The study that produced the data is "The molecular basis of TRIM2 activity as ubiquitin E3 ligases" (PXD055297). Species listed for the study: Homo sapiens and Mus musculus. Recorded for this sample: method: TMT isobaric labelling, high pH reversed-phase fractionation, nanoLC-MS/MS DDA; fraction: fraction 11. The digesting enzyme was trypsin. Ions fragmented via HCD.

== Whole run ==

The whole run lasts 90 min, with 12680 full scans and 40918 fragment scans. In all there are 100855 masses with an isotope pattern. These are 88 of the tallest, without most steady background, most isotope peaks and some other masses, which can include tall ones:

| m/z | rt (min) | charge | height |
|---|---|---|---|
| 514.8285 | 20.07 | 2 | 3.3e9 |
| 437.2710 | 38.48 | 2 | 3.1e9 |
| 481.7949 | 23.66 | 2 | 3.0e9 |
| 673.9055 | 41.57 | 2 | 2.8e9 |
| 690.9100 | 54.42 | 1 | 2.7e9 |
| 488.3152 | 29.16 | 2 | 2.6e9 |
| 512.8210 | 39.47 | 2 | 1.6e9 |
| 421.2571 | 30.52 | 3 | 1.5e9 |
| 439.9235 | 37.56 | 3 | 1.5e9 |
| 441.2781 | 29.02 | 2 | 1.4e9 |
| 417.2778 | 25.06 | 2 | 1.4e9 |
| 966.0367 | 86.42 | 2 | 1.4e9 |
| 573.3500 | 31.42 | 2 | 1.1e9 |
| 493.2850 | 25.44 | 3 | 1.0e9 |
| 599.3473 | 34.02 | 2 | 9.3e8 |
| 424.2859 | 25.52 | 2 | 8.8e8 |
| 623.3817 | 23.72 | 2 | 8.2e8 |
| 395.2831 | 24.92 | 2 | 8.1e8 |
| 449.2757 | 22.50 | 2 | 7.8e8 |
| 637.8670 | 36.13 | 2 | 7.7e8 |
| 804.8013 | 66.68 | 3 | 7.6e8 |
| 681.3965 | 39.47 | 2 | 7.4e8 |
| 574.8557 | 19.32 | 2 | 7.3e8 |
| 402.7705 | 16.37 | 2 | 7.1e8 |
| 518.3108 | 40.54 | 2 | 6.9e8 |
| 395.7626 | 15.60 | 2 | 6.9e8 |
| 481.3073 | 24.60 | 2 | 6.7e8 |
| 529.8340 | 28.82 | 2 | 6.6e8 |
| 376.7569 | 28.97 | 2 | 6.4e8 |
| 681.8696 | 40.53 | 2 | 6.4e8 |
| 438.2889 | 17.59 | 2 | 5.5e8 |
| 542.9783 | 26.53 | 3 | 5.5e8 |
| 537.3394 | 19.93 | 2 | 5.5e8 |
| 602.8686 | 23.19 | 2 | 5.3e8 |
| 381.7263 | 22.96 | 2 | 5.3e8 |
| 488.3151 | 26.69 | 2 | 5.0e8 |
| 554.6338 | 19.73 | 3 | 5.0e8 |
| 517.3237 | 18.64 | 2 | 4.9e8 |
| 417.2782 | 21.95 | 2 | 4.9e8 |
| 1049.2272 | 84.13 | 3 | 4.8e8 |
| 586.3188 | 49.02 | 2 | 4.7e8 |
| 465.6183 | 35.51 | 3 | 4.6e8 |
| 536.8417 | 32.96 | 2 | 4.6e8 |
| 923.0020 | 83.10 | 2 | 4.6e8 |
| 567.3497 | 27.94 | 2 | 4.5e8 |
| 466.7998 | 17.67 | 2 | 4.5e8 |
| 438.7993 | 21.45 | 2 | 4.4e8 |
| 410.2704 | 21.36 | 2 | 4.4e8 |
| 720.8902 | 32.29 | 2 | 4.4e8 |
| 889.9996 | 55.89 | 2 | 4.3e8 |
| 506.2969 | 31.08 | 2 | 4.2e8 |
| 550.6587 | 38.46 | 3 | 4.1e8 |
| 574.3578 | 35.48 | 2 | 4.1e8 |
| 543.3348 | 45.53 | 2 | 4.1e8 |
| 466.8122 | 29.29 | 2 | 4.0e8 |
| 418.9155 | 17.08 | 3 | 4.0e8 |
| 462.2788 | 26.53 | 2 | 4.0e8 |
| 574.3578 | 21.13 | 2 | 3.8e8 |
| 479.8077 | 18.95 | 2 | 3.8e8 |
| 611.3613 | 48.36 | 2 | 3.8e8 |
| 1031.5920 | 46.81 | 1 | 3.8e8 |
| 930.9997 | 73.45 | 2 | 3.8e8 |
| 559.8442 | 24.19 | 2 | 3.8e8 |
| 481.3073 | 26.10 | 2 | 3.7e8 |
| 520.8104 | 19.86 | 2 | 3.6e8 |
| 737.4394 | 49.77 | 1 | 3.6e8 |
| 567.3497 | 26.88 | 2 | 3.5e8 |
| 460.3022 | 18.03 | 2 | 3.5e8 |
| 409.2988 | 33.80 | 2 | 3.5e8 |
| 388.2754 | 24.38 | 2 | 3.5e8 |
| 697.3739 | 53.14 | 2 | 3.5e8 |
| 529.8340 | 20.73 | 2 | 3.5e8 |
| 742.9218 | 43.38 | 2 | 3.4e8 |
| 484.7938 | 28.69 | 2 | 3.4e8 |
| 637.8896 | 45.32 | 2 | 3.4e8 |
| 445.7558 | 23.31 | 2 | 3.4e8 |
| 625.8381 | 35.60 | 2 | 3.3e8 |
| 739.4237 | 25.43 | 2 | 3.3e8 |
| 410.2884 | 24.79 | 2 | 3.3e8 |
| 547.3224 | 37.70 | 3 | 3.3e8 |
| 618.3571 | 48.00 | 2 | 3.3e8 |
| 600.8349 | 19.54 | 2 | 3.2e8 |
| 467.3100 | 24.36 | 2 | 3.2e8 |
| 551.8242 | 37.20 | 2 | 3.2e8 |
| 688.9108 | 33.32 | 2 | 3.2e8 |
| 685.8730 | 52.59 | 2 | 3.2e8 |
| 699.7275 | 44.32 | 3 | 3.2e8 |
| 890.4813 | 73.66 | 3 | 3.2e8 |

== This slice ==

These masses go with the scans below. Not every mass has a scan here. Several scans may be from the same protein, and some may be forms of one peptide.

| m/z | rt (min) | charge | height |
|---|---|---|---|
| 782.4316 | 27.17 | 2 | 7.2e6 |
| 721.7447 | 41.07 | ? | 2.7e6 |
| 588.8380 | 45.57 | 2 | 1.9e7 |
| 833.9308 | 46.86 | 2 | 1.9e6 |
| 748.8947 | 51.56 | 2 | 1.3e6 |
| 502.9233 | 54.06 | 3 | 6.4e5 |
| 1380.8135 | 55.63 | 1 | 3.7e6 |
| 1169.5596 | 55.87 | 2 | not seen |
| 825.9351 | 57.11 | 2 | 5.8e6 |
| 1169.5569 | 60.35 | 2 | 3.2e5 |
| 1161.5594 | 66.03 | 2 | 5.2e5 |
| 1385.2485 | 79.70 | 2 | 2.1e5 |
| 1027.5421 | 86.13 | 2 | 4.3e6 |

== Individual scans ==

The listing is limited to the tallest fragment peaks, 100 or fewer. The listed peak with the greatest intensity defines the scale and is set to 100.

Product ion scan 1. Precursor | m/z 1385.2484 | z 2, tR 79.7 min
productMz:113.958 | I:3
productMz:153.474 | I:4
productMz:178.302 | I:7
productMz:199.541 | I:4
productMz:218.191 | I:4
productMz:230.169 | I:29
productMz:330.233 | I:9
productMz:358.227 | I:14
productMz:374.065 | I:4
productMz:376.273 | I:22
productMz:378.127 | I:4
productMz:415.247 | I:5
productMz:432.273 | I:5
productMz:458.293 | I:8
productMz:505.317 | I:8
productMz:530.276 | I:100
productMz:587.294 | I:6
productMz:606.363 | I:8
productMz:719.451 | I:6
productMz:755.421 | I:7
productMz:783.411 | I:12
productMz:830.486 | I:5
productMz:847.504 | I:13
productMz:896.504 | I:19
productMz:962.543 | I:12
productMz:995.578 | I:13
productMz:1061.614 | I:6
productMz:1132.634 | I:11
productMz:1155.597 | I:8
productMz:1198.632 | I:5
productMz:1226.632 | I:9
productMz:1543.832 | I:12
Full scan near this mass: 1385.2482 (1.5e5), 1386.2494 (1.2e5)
Interpretation: (tmt)-QGN(deam)GPVLVC(cam)APSNIAVDQLTEK(tmt)
Certainty: confident
Runners-up: n/a
Labelled peaks:
230.169,intact tag
330.233,a1
358.227,b1
376.273,y1
415.247,b2
505.317,y2
530.276,b3
587.294,b4
606.363,y3
719.451,y4
755.421,a6
783.411,b6
830.486,y5-NH3
847.504,y5
896.504,b7
962.543,y6
995.578,b8
1061.614,y7
1132.634,y8
1155.597,b9
1198.632,a10
1226.632,b10
1543.832,y12

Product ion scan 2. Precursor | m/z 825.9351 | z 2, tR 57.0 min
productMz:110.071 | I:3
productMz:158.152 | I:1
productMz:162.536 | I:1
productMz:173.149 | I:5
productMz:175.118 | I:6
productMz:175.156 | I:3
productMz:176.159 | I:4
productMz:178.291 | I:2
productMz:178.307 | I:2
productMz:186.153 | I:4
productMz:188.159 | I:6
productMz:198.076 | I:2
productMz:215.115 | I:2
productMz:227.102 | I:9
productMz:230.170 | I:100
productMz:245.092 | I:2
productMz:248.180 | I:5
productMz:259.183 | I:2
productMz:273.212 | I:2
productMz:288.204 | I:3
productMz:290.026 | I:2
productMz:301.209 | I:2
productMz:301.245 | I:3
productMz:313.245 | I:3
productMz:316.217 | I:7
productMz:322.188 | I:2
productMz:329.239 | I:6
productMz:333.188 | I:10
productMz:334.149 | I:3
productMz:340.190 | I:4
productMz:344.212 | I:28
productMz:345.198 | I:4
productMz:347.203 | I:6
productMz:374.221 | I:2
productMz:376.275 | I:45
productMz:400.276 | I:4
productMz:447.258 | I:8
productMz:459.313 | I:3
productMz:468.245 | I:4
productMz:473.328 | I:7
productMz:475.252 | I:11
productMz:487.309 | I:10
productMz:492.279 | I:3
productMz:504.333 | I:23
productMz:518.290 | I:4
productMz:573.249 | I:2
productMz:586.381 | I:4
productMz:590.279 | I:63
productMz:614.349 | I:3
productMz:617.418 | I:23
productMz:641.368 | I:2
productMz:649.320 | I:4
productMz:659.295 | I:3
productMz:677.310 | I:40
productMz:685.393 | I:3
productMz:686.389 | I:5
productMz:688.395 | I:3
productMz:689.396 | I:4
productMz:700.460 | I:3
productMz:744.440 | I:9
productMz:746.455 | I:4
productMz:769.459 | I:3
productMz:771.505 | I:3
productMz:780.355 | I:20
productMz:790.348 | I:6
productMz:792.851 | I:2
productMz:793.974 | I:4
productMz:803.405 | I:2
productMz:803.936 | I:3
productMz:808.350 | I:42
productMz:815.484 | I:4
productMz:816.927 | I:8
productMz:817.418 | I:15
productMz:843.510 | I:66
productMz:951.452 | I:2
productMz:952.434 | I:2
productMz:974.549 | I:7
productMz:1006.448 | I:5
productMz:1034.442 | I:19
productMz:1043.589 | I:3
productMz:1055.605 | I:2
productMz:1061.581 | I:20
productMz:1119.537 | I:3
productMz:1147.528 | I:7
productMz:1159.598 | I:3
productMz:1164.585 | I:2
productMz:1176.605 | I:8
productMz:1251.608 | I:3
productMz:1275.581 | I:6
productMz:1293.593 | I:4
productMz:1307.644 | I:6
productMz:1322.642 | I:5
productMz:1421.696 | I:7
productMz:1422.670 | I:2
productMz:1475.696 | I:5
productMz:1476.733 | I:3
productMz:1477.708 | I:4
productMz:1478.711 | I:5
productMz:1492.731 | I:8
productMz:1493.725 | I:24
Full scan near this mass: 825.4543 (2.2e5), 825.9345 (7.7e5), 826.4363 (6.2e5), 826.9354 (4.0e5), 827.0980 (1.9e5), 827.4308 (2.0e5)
Interpretation: (tmt)-NMDSMPELQK(tmt)
Certainty: confident
Runners-up: n/a
Labelled peaks:
227.102,PE internal
230.170,intact tag
316.217,a1
344.212,b1
376.275,y1
447.258,a2
468.245,PELQ internal
475.252,b2
487.309,y2-NH3
504.333,y2
573.249,b3-NH3
590.279,b3
617.418,y3
649.320,a4
659.295,b4-H2O
677.310,b4
746.455,y4
780.355,a5
790.348,b5-H2O
808.350,b5
816.927,p-H2O++
817.418,p-NH3++
843.510,y5
974.549,y6
1006.448,a7
1034.442,b7
1061.581,y7
1119.537,a8
1147.528,b8
1176.605,y8
1275.581,b9
1307.644,y9

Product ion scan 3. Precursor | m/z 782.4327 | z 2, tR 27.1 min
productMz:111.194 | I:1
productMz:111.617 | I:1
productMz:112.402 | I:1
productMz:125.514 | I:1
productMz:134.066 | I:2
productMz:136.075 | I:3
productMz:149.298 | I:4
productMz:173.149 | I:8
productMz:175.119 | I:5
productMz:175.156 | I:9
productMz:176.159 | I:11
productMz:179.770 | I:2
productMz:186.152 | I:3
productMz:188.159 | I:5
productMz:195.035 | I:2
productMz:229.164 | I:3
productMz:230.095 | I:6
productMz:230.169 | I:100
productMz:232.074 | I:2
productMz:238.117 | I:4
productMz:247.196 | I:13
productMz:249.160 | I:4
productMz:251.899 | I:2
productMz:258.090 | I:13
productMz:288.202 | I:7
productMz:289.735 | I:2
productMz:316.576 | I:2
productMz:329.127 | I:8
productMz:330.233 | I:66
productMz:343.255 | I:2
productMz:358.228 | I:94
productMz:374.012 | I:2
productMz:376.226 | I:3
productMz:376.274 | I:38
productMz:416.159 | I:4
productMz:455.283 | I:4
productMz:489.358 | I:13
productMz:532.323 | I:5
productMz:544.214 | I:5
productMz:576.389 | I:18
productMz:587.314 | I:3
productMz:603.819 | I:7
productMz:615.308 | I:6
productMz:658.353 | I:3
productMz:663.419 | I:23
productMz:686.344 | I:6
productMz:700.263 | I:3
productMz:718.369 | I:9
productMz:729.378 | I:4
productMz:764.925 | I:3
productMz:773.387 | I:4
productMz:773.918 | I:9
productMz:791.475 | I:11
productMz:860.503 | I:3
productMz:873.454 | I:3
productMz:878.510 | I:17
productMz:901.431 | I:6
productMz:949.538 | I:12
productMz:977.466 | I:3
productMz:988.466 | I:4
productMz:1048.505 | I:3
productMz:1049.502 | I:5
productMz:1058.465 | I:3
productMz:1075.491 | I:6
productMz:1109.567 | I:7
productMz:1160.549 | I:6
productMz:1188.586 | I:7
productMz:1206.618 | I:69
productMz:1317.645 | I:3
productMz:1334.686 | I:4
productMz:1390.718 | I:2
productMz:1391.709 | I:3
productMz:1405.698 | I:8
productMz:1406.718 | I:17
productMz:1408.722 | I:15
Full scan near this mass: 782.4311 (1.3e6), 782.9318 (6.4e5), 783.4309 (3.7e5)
Interpretation: (tmt)-QPC(cam)ASQSSLK(tmt)
Certainty: confident
Runners-up: n/a
Labelled peaks:
230.095,PC(cam)-CO internal
230.169,intact tag
232.074,C(cam)A internal
258.090,PC(cam) internal
329.127,PC(cam)A internal
330.233,a1
358.228,b1
376.274,y1
416.159,PC(cam)AS internal
455.283,b2
489.358,y2
544.214,PC(cam)ASQ internal
576.389,y3
587.314,a3
603.819,y9++
615.308,b3
658.353,a4
663.419,y4
686.344,b4
773.387,b5
773.918,p-NH3++
791.475,y5
860.503,y6-H2O
878.510,y6
901.431,b6
949.538,y7
988.466,b7
1058.465,b8-NH3
1075.491,b8
1109.567,y8
1188.586,b9
1206.618,y9

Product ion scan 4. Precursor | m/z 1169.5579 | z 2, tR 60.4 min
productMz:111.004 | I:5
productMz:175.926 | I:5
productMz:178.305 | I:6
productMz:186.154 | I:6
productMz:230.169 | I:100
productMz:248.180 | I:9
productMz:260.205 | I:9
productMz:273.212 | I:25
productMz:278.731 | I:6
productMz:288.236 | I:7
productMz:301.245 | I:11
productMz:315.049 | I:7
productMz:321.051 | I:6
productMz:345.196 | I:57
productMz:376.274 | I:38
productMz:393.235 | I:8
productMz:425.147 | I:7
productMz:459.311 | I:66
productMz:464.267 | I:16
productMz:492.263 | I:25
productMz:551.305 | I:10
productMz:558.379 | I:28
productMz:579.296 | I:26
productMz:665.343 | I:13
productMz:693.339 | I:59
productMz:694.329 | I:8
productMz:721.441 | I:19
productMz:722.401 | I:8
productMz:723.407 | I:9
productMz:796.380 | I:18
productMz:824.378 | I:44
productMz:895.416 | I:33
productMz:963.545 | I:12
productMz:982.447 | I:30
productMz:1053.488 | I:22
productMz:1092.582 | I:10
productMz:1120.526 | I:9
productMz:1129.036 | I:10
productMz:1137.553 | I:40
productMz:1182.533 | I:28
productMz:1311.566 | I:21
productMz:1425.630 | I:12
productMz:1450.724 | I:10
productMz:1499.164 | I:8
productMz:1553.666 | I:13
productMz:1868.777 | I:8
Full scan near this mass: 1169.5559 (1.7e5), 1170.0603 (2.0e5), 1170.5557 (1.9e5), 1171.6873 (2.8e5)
Interpretation: (tmt)-DFSNMASAEENQYVM(ox)K(tmt)
Certainty: confident
Runners-up: n/a
Labelled peaks:
230.169,intact tag
345.196,b1
376.274,y1
459.311,y2-CH4SO
464.267,a2
492.263,b2
551.305,a3
558.379,y3-CH4SO
579.296,b3
665.343,a4
693.339,b4
721.441,y4-CH4SO
796.380,a5
824.378,b5
895.416,b6
963.545,y6-CH4SO
982.447,b7
1053.488,b8
1092.582,y7-CH4SO
1137.553,p-CH4SO++
1182.533,b9
1311.566,b10
1553.666,b12

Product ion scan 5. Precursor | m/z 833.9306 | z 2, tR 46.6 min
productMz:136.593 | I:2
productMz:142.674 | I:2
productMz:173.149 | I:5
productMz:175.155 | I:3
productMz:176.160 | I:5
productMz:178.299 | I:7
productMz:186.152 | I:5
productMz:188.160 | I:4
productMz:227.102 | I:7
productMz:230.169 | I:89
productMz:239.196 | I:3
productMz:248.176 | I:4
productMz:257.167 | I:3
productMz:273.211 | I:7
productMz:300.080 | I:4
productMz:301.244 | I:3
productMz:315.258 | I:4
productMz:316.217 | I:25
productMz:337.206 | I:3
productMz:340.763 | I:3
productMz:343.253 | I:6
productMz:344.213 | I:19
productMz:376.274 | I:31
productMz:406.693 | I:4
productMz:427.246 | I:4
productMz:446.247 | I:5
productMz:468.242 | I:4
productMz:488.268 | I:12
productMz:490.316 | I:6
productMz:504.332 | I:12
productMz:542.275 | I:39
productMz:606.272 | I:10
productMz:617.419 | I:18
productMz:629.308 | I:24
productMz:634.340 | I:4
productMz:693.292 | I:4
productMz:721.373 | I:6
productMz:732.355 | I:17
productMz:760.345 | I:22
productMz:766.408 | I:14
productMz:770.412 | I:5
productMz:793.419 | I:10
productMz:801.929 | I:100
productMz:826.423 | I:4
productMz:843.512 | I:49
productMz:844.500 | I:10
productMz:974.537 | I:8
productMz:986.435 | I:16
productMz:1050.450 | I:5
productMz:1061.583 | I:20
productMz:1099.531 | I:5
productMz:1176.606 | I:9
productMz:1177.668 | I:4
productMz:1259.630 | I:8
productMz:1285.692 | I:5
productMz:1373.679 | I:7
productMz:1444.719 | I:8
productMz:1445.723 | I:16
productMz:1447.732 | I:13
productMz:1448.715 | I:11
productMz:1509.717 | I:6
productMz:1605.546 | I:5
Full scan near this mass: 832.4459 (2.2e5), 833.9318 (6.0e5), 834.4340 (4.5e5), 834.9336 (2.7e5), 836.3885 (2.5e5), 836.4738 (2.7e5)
Relative to scan 2, the neutral mass is about 15.99 Da heavier. The peaks in common include that scan's b1, y1, y2, y3, y5, y6, y7 and y8. Shifted by that mass: scan 2's b3 to 606.272, b7 to 1050.450.
Interpretation: (tmt)-NM(ox)DSMPELQK(tmt)
Certainty: confident
Runners-up: n/a
Labelled peaks:
230.169,intact tag
316.217,a1
344.213,b1
376.274,y1
427.246,b2-CH4SO
468.242,PELQ internal
504.332,y2
542.275,b3-CH4SO
606.272,b3
617.419,y3
629.308,b4-CH4SO
760.345,b5-CH4SO
801.929,p-CH4SO++
843.512,y5
974.537,y6
986.435,b7-CH4SO
1050.450,b7
1061.583,y7
1099.531,b8-CH4SO
1176.606,y8

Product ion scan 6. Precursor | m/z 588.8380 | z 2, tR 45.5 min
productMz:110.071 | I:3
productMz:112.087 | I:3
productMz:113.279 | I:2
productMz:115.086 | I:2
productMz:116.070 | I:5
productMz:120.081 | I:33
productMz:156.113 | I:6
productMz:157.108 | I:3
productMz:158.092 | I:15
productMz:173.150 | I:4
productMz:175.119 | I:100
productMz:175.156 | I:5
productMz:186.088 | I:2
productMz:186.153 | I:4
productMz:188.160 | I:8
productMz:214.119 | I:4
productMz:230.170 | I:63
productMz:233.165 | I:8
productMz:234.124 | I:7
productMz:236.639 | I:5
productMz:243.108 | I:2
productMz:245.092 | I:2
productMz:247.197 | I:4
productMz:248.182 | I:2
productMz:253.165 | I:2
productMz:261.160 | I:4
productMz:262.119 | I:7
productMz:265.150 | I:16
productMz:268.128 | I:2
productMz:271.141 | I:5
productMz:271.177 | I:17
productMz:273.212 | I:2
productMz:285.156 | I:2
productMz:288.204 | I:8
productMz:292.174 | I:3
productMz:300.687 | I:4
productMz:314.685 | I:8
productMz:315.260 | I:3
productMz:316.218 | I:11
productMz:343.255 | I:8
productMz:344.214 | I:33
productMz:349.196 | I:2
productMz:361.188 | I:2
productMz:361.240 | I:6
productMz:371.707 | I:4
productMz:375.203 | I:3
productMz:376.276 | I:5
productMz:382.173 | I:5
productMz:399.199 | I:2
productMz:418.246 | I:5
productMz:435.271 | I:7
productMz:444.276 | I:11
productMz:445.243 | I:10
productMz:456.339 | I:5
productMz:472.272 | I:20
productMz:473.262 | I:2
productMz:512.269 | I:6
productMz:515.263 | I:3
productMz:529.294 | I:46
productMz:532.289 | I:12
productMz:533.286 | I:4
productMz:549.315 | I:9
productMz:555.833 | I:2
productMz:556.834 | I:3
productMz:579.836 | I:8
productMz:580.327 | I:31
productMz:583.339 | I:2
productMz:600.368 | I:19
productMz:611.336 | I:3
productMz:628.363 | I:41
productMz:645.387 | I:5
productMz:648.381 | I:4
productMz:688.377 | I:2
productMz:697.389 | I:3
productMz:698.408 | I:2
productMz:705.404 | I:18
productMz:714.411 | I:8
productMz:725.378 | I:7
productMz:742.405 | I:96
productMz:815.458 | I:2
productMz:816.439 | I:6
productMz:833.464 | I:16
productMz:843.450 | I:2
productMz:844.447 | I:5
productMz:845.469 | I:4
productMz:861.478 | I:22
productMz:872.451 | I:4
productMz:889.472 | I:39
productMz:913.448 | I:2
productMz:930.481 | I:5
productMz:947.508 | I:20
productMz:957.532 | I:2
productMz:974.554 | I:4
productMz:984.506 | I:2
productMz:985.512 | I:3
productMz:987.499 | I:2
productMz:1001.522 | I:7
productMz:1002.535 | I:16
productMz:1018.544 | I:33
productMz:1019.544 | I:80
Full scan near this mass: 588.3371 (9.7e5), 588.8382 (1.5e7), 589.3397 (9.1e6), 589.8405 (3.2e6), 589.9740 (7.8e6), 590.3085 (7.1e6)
Interpretation: (tmt)-NQGVNFLR
Certainty: confident
Runners-up: n/a
Labelled peaks:
112.087,Imm-R-NH3
120.081,Imm-F
157.108,y1-H2O
158.092,y1-NH3
175.119,y1
186.088,QG internal
214.119,VN internal
230.170,intact tag
233.165,FL-CO internal
234.124,NF-CO internal
261.160,FL internal
262.119,NF internal
271.141,GVN internal
271.177,y2-NH3
285.156,QGV internal
288.204,y2
316.218,a1
344.214,b1
361.188,VNF internal
375.203,NFL internal
399.199,QGVN internal
418.246,y3-NH3
435.271,y3
444.276,a2
472.272,b2
512.269,b3-NH3
529.294,b3
532.289,y4-NH3
549.315,y4
579.836,p-H2O++
580.327,p-NH3++
600.368,a4
611.336,b4-NH3
628.363,b4
648.381,y5
688.377,y6-NH3
705.404,y6
714.411,a5
725.378,b5-NH3
742.405,b5
816.439,y7-NH3
833.464,y7
861.478,a6
872.451,b6-NH3
889.472,b6

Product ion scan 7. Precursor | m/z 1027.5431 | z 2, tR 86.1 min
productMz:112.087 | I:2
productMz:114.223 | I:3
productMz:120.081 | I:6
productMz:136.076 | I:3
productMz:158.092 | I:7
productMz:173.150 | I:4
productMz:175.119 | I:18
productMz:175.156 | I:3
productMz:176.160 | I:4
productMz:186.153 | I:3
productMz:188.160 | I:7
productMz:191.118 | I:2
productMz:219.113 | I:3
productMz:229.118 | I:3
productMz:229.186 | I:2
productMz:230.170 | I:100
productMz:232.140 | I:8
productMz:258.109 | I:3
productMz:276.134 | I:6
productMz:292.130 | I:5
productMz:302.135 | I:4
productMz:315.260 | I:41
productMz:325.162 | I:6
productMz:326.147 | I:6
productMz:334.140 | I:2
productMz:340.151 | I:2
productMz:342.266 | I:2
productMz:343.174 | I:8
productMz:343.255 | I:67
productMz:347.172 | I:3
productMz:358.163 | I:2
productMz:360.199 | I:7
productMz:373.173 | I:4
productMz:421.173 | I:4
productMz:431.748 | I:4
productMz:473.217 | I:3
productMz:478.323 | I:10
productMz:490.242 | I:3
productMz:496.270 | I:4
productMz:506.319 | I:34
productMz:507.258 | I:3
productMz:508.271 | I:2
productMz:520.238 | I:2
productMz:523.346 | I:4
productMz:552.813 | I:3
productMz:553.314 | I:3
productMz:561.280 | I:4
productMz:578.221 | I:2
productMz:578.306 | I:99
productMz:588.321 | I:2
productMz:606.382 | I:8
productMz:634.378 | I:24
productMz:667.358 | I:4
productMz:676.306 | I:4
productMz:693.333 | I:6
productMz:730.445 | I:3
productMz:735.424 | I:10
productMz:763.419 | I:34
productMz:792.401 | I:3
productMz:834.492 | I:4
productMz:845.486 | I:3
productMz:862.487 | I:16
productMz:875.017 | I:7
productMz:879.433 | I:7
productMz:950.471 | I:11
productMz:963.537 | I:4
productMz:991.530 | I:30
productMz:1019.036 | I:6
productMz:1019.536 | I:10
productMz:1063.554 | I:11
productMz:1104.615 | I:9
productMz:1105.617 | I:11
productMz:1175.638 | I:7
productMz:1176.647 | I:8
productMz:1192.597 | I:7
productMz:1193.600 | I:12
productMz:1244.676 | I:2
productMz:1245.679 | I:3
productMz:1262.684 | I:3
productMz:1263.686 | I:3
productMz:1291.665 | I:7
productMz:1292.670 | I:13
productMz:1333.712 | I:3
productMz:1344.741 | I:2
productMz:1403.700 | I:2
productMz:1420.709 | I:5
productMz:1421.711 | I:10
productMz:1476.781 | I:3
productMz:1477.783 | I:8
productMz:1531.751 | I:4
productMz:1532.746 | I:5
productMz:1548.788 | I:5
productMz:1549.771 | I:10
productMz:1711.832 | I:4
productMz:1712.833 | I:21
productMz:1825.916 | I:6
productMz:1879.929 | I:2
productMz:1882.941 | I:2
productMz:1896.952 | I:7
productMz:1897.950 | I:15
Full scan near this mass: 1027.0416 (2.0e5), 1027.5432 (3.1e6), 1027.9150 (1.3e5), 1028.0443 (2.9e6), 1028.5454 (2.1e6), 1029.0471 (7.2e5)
Interpretation: (tmt)-LYQEVEIASVDAFQGR
Certainty: confident
Runners-up: n/a
Labelled peaks:
112.087,Imm-R-NH3
120.081,Imm-F
136.076,Imm-Y
158.092,y1-NH3
175.119,y1
191.118,AF-CO internal
219.113,AF internal
229.118,EV internal
230.170,intact tag
232.140,y2
258.109,QE internal
276.134,FQ internal
292.130,YQ internal
302.135,SVD internal
315.260,a1
334.140,DAF internal
340.151,EVE-H2O internal
343.174,y3-NH3
343.255,b1
347.172,AFQ internal
358.163,EVE internal
360.199,y3
373.173,ASVD internal
421.173,YQE internal
478.323,a2
490.242,y4-NH3
506.319,b2
520.238,YQEV internal
561.280,y5-NH3
578.306,y5
606.382,a3
634.378,b3
676.306,y6-NH3
693.333,y6
735.424,a4
763.419,b4
792.401,y7
834.492,a5
862.487,b5
879.433,y8
950.471,y9
963.537,a6
991.530,b6
1019.036,p-NH3++
1019.536,p-NH3++ isotope
1063.554,y10
1104.615,b7
1105.617,b7 isotope
1192.597,y11
1244.676,b9-H2O
1262.684,b9
1263.686,b9 isotope
1291.665,y12
1420.709,y13
1476.781,b11
1531.751,y14-NH3
1532.746,y14-NH3 isotope
1711.832,y15

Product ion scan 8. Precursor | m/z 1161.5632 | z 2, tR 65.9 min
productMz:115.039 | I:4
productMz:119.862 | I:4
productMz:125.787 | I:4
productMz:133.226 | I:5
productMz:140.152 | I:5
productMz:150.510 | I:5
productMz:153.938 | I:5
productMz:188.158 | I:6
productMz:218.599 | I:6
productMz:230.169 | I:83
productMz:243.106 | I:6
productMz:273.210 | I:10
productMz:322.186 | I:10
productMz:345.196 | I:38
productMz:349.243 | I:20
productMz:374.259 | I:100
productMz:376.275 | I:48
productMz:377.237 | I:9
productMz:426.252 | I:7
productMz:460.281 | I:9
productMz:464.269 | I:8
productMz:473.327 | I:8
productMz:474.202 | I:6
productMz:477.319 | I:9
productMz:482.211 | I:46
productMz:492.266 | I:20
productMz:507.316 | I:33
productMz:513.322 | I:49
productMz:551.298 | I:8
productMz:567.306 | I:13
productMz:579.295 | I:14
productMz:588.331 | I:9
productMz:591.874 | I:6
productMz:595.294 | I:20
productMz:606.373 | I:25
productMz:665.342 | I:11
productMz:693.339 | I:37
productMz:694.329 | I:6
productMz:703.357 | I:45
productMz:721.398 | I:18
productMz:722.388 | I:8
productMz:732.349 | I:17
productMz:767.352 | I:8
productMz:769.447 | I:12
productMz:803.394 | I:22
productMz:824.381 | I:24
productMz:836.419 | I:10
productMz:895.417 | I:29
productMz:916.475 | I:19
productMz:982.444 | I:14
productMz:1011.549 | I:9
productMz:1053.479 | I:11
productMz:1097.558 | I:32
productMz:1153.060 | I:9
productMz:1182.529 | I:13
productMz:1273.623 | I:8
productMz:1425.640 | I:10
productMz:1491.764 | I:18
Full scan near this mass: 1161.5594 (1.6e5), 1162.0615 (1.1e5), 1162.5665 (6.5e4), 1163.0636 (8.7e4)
Relative to scan 4, this peptide measures about 15.99 Da lighter. Recurring here: scan 4's b3, b4, b5, b6, b7, b8, b9 and y1.
Interpretation: (tmt)-DFSNMASAEENQYVMK(tmt)
Certainty: confident
Runners-up: n/a
Labelled peaks:
230.169,intact tag
345.196,b1
376.275,y1
464.269,a2
492.266,b2
507.316,y2
551.298,a3
579.295,b3
665.342,a4
693.339,b4
769.447,y4
824.381,b5
895.417,b6
982.444,b7
1011.549,y6
1053.479,b8
1182.529,b9

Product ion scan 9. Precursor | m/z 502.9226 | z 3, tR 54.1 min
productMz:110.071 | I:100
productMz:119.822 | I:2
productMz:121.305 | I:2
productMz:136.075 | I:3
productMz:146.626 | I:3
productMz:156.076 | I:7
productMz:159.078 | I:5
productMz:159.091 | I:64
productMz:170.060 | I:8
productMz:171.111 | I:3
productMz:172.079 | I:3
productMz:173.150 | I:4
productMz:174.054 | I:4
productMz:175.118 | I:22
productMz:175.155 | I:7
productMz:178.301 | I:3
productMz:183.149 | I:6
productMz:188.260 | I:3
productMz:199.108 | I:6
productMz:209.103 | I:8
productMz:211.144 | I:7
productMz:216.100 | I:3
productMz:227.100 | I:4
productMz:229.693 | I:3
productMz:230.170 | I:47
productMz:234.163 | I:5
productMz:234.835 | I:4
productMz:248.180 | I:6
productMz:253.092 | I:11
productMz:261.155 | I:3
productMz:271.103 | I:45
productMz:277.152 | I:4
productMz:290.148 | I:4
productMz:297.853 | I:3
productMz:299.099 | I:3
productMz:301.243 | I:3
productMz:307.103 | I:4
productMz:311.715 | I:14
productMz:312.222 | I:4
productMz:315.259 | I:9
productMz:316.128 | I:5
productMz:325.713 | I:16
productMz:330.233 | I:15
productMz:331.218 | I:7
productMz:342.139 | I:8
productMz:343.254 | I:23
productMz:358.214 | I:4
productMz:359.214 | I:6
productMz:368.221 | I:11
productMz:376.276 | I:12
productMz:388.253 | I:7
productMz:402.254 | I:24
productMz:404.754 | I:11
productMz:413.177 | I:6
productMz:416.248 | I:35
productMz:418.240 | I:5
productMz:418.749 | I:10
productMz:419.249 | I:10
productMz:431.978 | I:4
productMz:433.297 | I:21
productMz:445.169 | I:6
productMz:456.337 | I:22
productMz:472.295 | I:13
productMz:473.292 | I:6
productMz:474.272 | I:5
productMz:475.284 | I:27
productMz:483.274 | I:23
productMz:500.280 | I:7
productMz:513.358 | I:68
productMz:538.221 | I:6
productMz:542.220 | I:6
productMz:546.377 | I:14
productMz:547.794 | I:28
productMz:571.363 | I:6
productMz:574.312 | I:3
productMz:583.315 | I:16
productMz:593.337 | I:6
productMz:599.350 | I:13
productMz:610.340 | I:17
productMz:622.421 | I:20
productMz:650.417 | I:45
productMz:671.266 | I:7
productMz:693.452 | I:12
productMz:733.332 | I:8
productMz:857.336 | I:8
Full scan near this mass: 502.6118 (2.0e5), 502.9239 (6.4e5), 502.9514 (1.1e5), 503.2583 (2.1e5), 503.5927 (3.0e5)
Interpretation: (tmt)-LLGHWEEAAHD
Certainty: confident
Runners-up: n/a
Labelled peaks:
110.071,Imm-H
159.091,Imm-W
171.111,LG internal
209.103,AH internal
230.170,intact tag
253.092,y2-H2O
271.103,y2
315.259,a1
316.128,WE internal
325.713,b4++
342.139,y3
343.254,b1
413.177,y4
418.749,b5++
419.249,b5++ isotope
445.169,WEE internal
456.337,b2
474.272,b6-H2O++
483.274,b6++
513.358,b3
542.220,y5
547.794,b7++
574.312,b8-H2O++
583.315,b8++
622.421,a4
650.417,b4
671.266,y6
857.336,y7

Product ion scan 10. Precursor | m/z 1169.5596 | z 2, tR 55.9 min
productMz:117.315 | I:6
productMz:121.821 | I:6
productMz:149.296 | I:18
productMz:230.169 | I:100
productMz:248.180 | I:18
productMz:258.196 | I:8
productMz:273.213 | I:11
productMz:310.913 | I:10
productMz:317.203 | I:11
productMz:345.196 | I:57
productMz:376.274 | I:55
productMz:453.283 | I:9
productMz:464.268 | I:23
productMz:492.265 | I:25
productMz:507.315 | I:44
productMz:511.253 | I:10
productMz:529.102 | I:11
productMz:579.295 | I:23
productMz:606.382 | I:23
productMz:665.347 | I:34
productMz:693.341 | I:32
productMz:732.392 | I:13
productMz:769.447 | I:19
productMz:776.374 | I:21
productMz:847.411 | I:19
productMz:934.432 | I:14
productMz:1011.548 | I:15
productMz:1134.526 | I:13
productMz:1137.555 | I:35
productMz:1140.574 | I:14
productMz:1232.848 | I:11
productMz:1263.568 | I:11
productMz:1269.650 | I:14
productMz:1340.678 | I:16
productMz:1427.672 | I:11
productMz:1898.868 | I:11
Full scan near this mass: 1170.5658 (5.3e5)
Same precursor as scan 4, but 5 min earlier. A modification may sit on another residue here, which would move the fragments between the two sites. Recurring here: that scan's b1, b2, b3, b4 and y1.
Interpretation: (tmt)-DFSNM(ox)ASAEENQYVMK(tmt)
Certainty: confident
Runners-up: n/a
Labelled peaks:
230.169,intact tag
317.203,a1
345.196,b1
376.274,y1
464.268,a2
492.265,b2
507.315,y2
579.295,b3
606.382,y3
665.347,a4
693.341,b4
769.447,y4
776.374,b5-CH4SO
847.411,b6-CH4SO
1011.548,y6
1134.526,b9-CH4SO
1137.555,p-CH4SO++
1263.568,b10-CH4SO
1340.678,y9

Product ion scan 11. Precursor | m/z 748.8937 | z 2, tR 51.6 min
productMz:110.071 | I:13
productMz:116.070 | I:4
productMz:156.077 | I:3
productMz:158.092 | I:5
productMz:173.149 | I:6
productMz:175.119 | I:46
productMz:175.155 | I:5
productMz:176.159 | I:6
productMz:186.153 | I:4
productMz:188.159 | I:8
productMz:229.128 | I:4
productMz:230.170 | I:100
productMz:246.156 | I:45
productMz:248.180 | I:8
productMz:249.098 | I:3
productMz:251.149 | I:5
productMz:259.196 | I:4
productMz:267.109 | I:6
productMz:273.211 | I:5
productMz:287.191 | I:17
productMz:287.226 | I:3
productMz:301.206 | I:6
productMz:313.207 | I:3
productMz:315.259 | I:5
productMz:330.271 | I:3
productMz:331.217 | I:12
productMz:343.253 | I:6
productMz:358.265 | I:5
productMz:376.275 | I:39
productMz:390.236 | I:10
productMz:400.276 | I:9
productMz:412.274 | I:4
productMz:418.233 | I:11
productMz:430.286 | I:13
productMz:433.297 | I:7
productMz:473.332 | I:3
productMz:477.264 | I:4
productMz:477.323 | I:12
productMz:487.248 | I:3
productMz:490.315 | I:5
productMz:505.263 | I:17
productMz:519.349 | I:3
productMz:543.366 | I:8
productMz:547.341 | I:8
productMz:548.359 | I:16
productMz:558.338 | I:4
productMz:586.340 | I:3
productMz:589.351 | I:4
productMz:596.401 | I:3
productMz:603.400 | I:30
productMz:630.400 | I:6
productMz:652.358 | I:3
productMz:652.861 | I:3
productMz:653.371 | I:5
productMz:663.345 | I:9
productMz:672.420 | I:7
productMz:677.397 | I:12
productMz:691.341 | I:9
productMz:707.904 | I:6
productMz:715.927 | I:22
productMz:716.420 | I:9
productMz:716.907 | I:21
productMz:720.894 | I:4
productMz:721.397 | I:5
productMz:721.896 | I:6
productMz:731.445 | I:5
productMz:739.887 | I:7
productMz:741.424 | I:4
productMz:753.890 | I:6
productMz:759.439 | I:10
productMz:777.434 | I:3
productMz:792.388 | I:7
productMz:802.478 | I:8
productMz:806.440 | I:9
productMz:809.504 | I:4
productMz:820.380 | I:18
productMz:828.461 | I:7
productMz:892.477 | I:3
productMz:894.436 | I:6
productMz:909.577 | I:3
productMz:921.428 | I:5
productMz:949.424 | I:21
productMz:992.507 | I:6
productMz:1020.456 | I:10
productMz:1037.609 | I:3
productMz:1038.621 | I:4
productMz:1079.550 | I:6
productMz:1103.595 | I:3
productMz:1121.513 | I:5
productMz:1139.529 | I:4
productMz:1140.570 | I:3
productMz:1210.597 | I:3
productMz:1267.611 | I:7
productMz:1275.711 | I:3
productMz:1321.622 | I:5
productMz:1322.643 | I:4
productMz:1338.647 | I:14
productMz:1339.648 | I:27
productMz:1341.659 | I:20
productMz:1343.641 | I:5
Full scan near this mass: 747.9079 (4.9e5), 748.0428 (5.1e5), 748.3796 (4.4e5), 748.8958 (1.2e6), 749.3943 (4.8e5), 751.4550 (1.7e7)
Interpretation: (tmt)-GMSWEEATK(tmt)
Certainty: confident
Runners-up: n/a
Labelled peaks:
230.170,intact tag
259.196,a1
287.191,b1
358.265,y1-H2O
376.275,y1
390.236,a2
418.233,b2
477.264,a3
477.323,y2
487.248,b3-H2O
505.263,b3
548.359,y3
663.345,a4
677.397,y4
691.341,b4
739.887,p-H2O++
792.388,a5
806.440,y5
820.380,b5
921.428,a6
949.424,b6
992.507,y6
1020.456,b7
1079.550,y7
1121.513,b8
1210.597,y8

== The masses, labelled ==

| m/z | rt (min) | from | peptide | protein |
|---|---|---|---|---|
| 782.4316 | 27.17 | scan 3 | (tmt)-QPC(cam)ASQSSLK(tmt) | Upf1 |
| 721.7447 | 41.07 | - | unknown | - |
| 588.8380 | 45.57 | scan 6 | (tmt)-NQGVNFLR | Chmp1b1 |
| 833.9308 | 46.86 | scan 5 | (tmt)-NM(ox)DSMPELQK(tmt) | Upf1 |
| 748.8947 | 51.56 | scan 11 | (tmt)-GMSWEEATK(tmt) | Sbno1 |
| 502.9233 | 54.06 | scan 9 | (tmt)-LLGHWEEAAHD | St13 (or a close relative) |
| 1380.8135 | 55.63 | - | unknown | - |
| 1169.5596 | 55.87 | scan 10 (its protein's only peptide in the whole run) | (tmt)-DFSNM(ox)ASAEENQYVMK(tmt) | Serpini1 (rests on one peptide) |
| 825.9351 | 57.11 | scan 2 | (tmt)-NMDSMPELQK(tmt) | Upf1 |
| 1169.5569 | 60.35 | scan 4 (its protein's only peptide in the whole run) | (tmt)-DFSNMASAEENQYVM(ox)K(tmt) | Serpini1 (rests on one peptide) |
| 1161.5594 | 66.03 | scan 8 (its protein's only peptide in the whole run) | (tmt)-DFSNMASAEENQYVMK(tmt) | Serpini1 (rests on one peptide) |
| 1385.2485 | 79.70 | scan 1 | (tmt)-QGN(deam)GPVLVC(cam)APSNIAVDQLTEK(tmt) | Upf1 |
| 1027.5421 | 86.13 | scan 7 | (tmt)-LYQEVEIASVDAFQGR | Upf1 |

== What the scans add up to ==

- Scans 1, 2, 3, 5 and 7: 4 peptides of Regulator of nonsense transcripts 1 (Upf1, Q9EPU0). These scans cover residues 206-215, 518-539, 573-582 and 823-838 of its 1124 residues.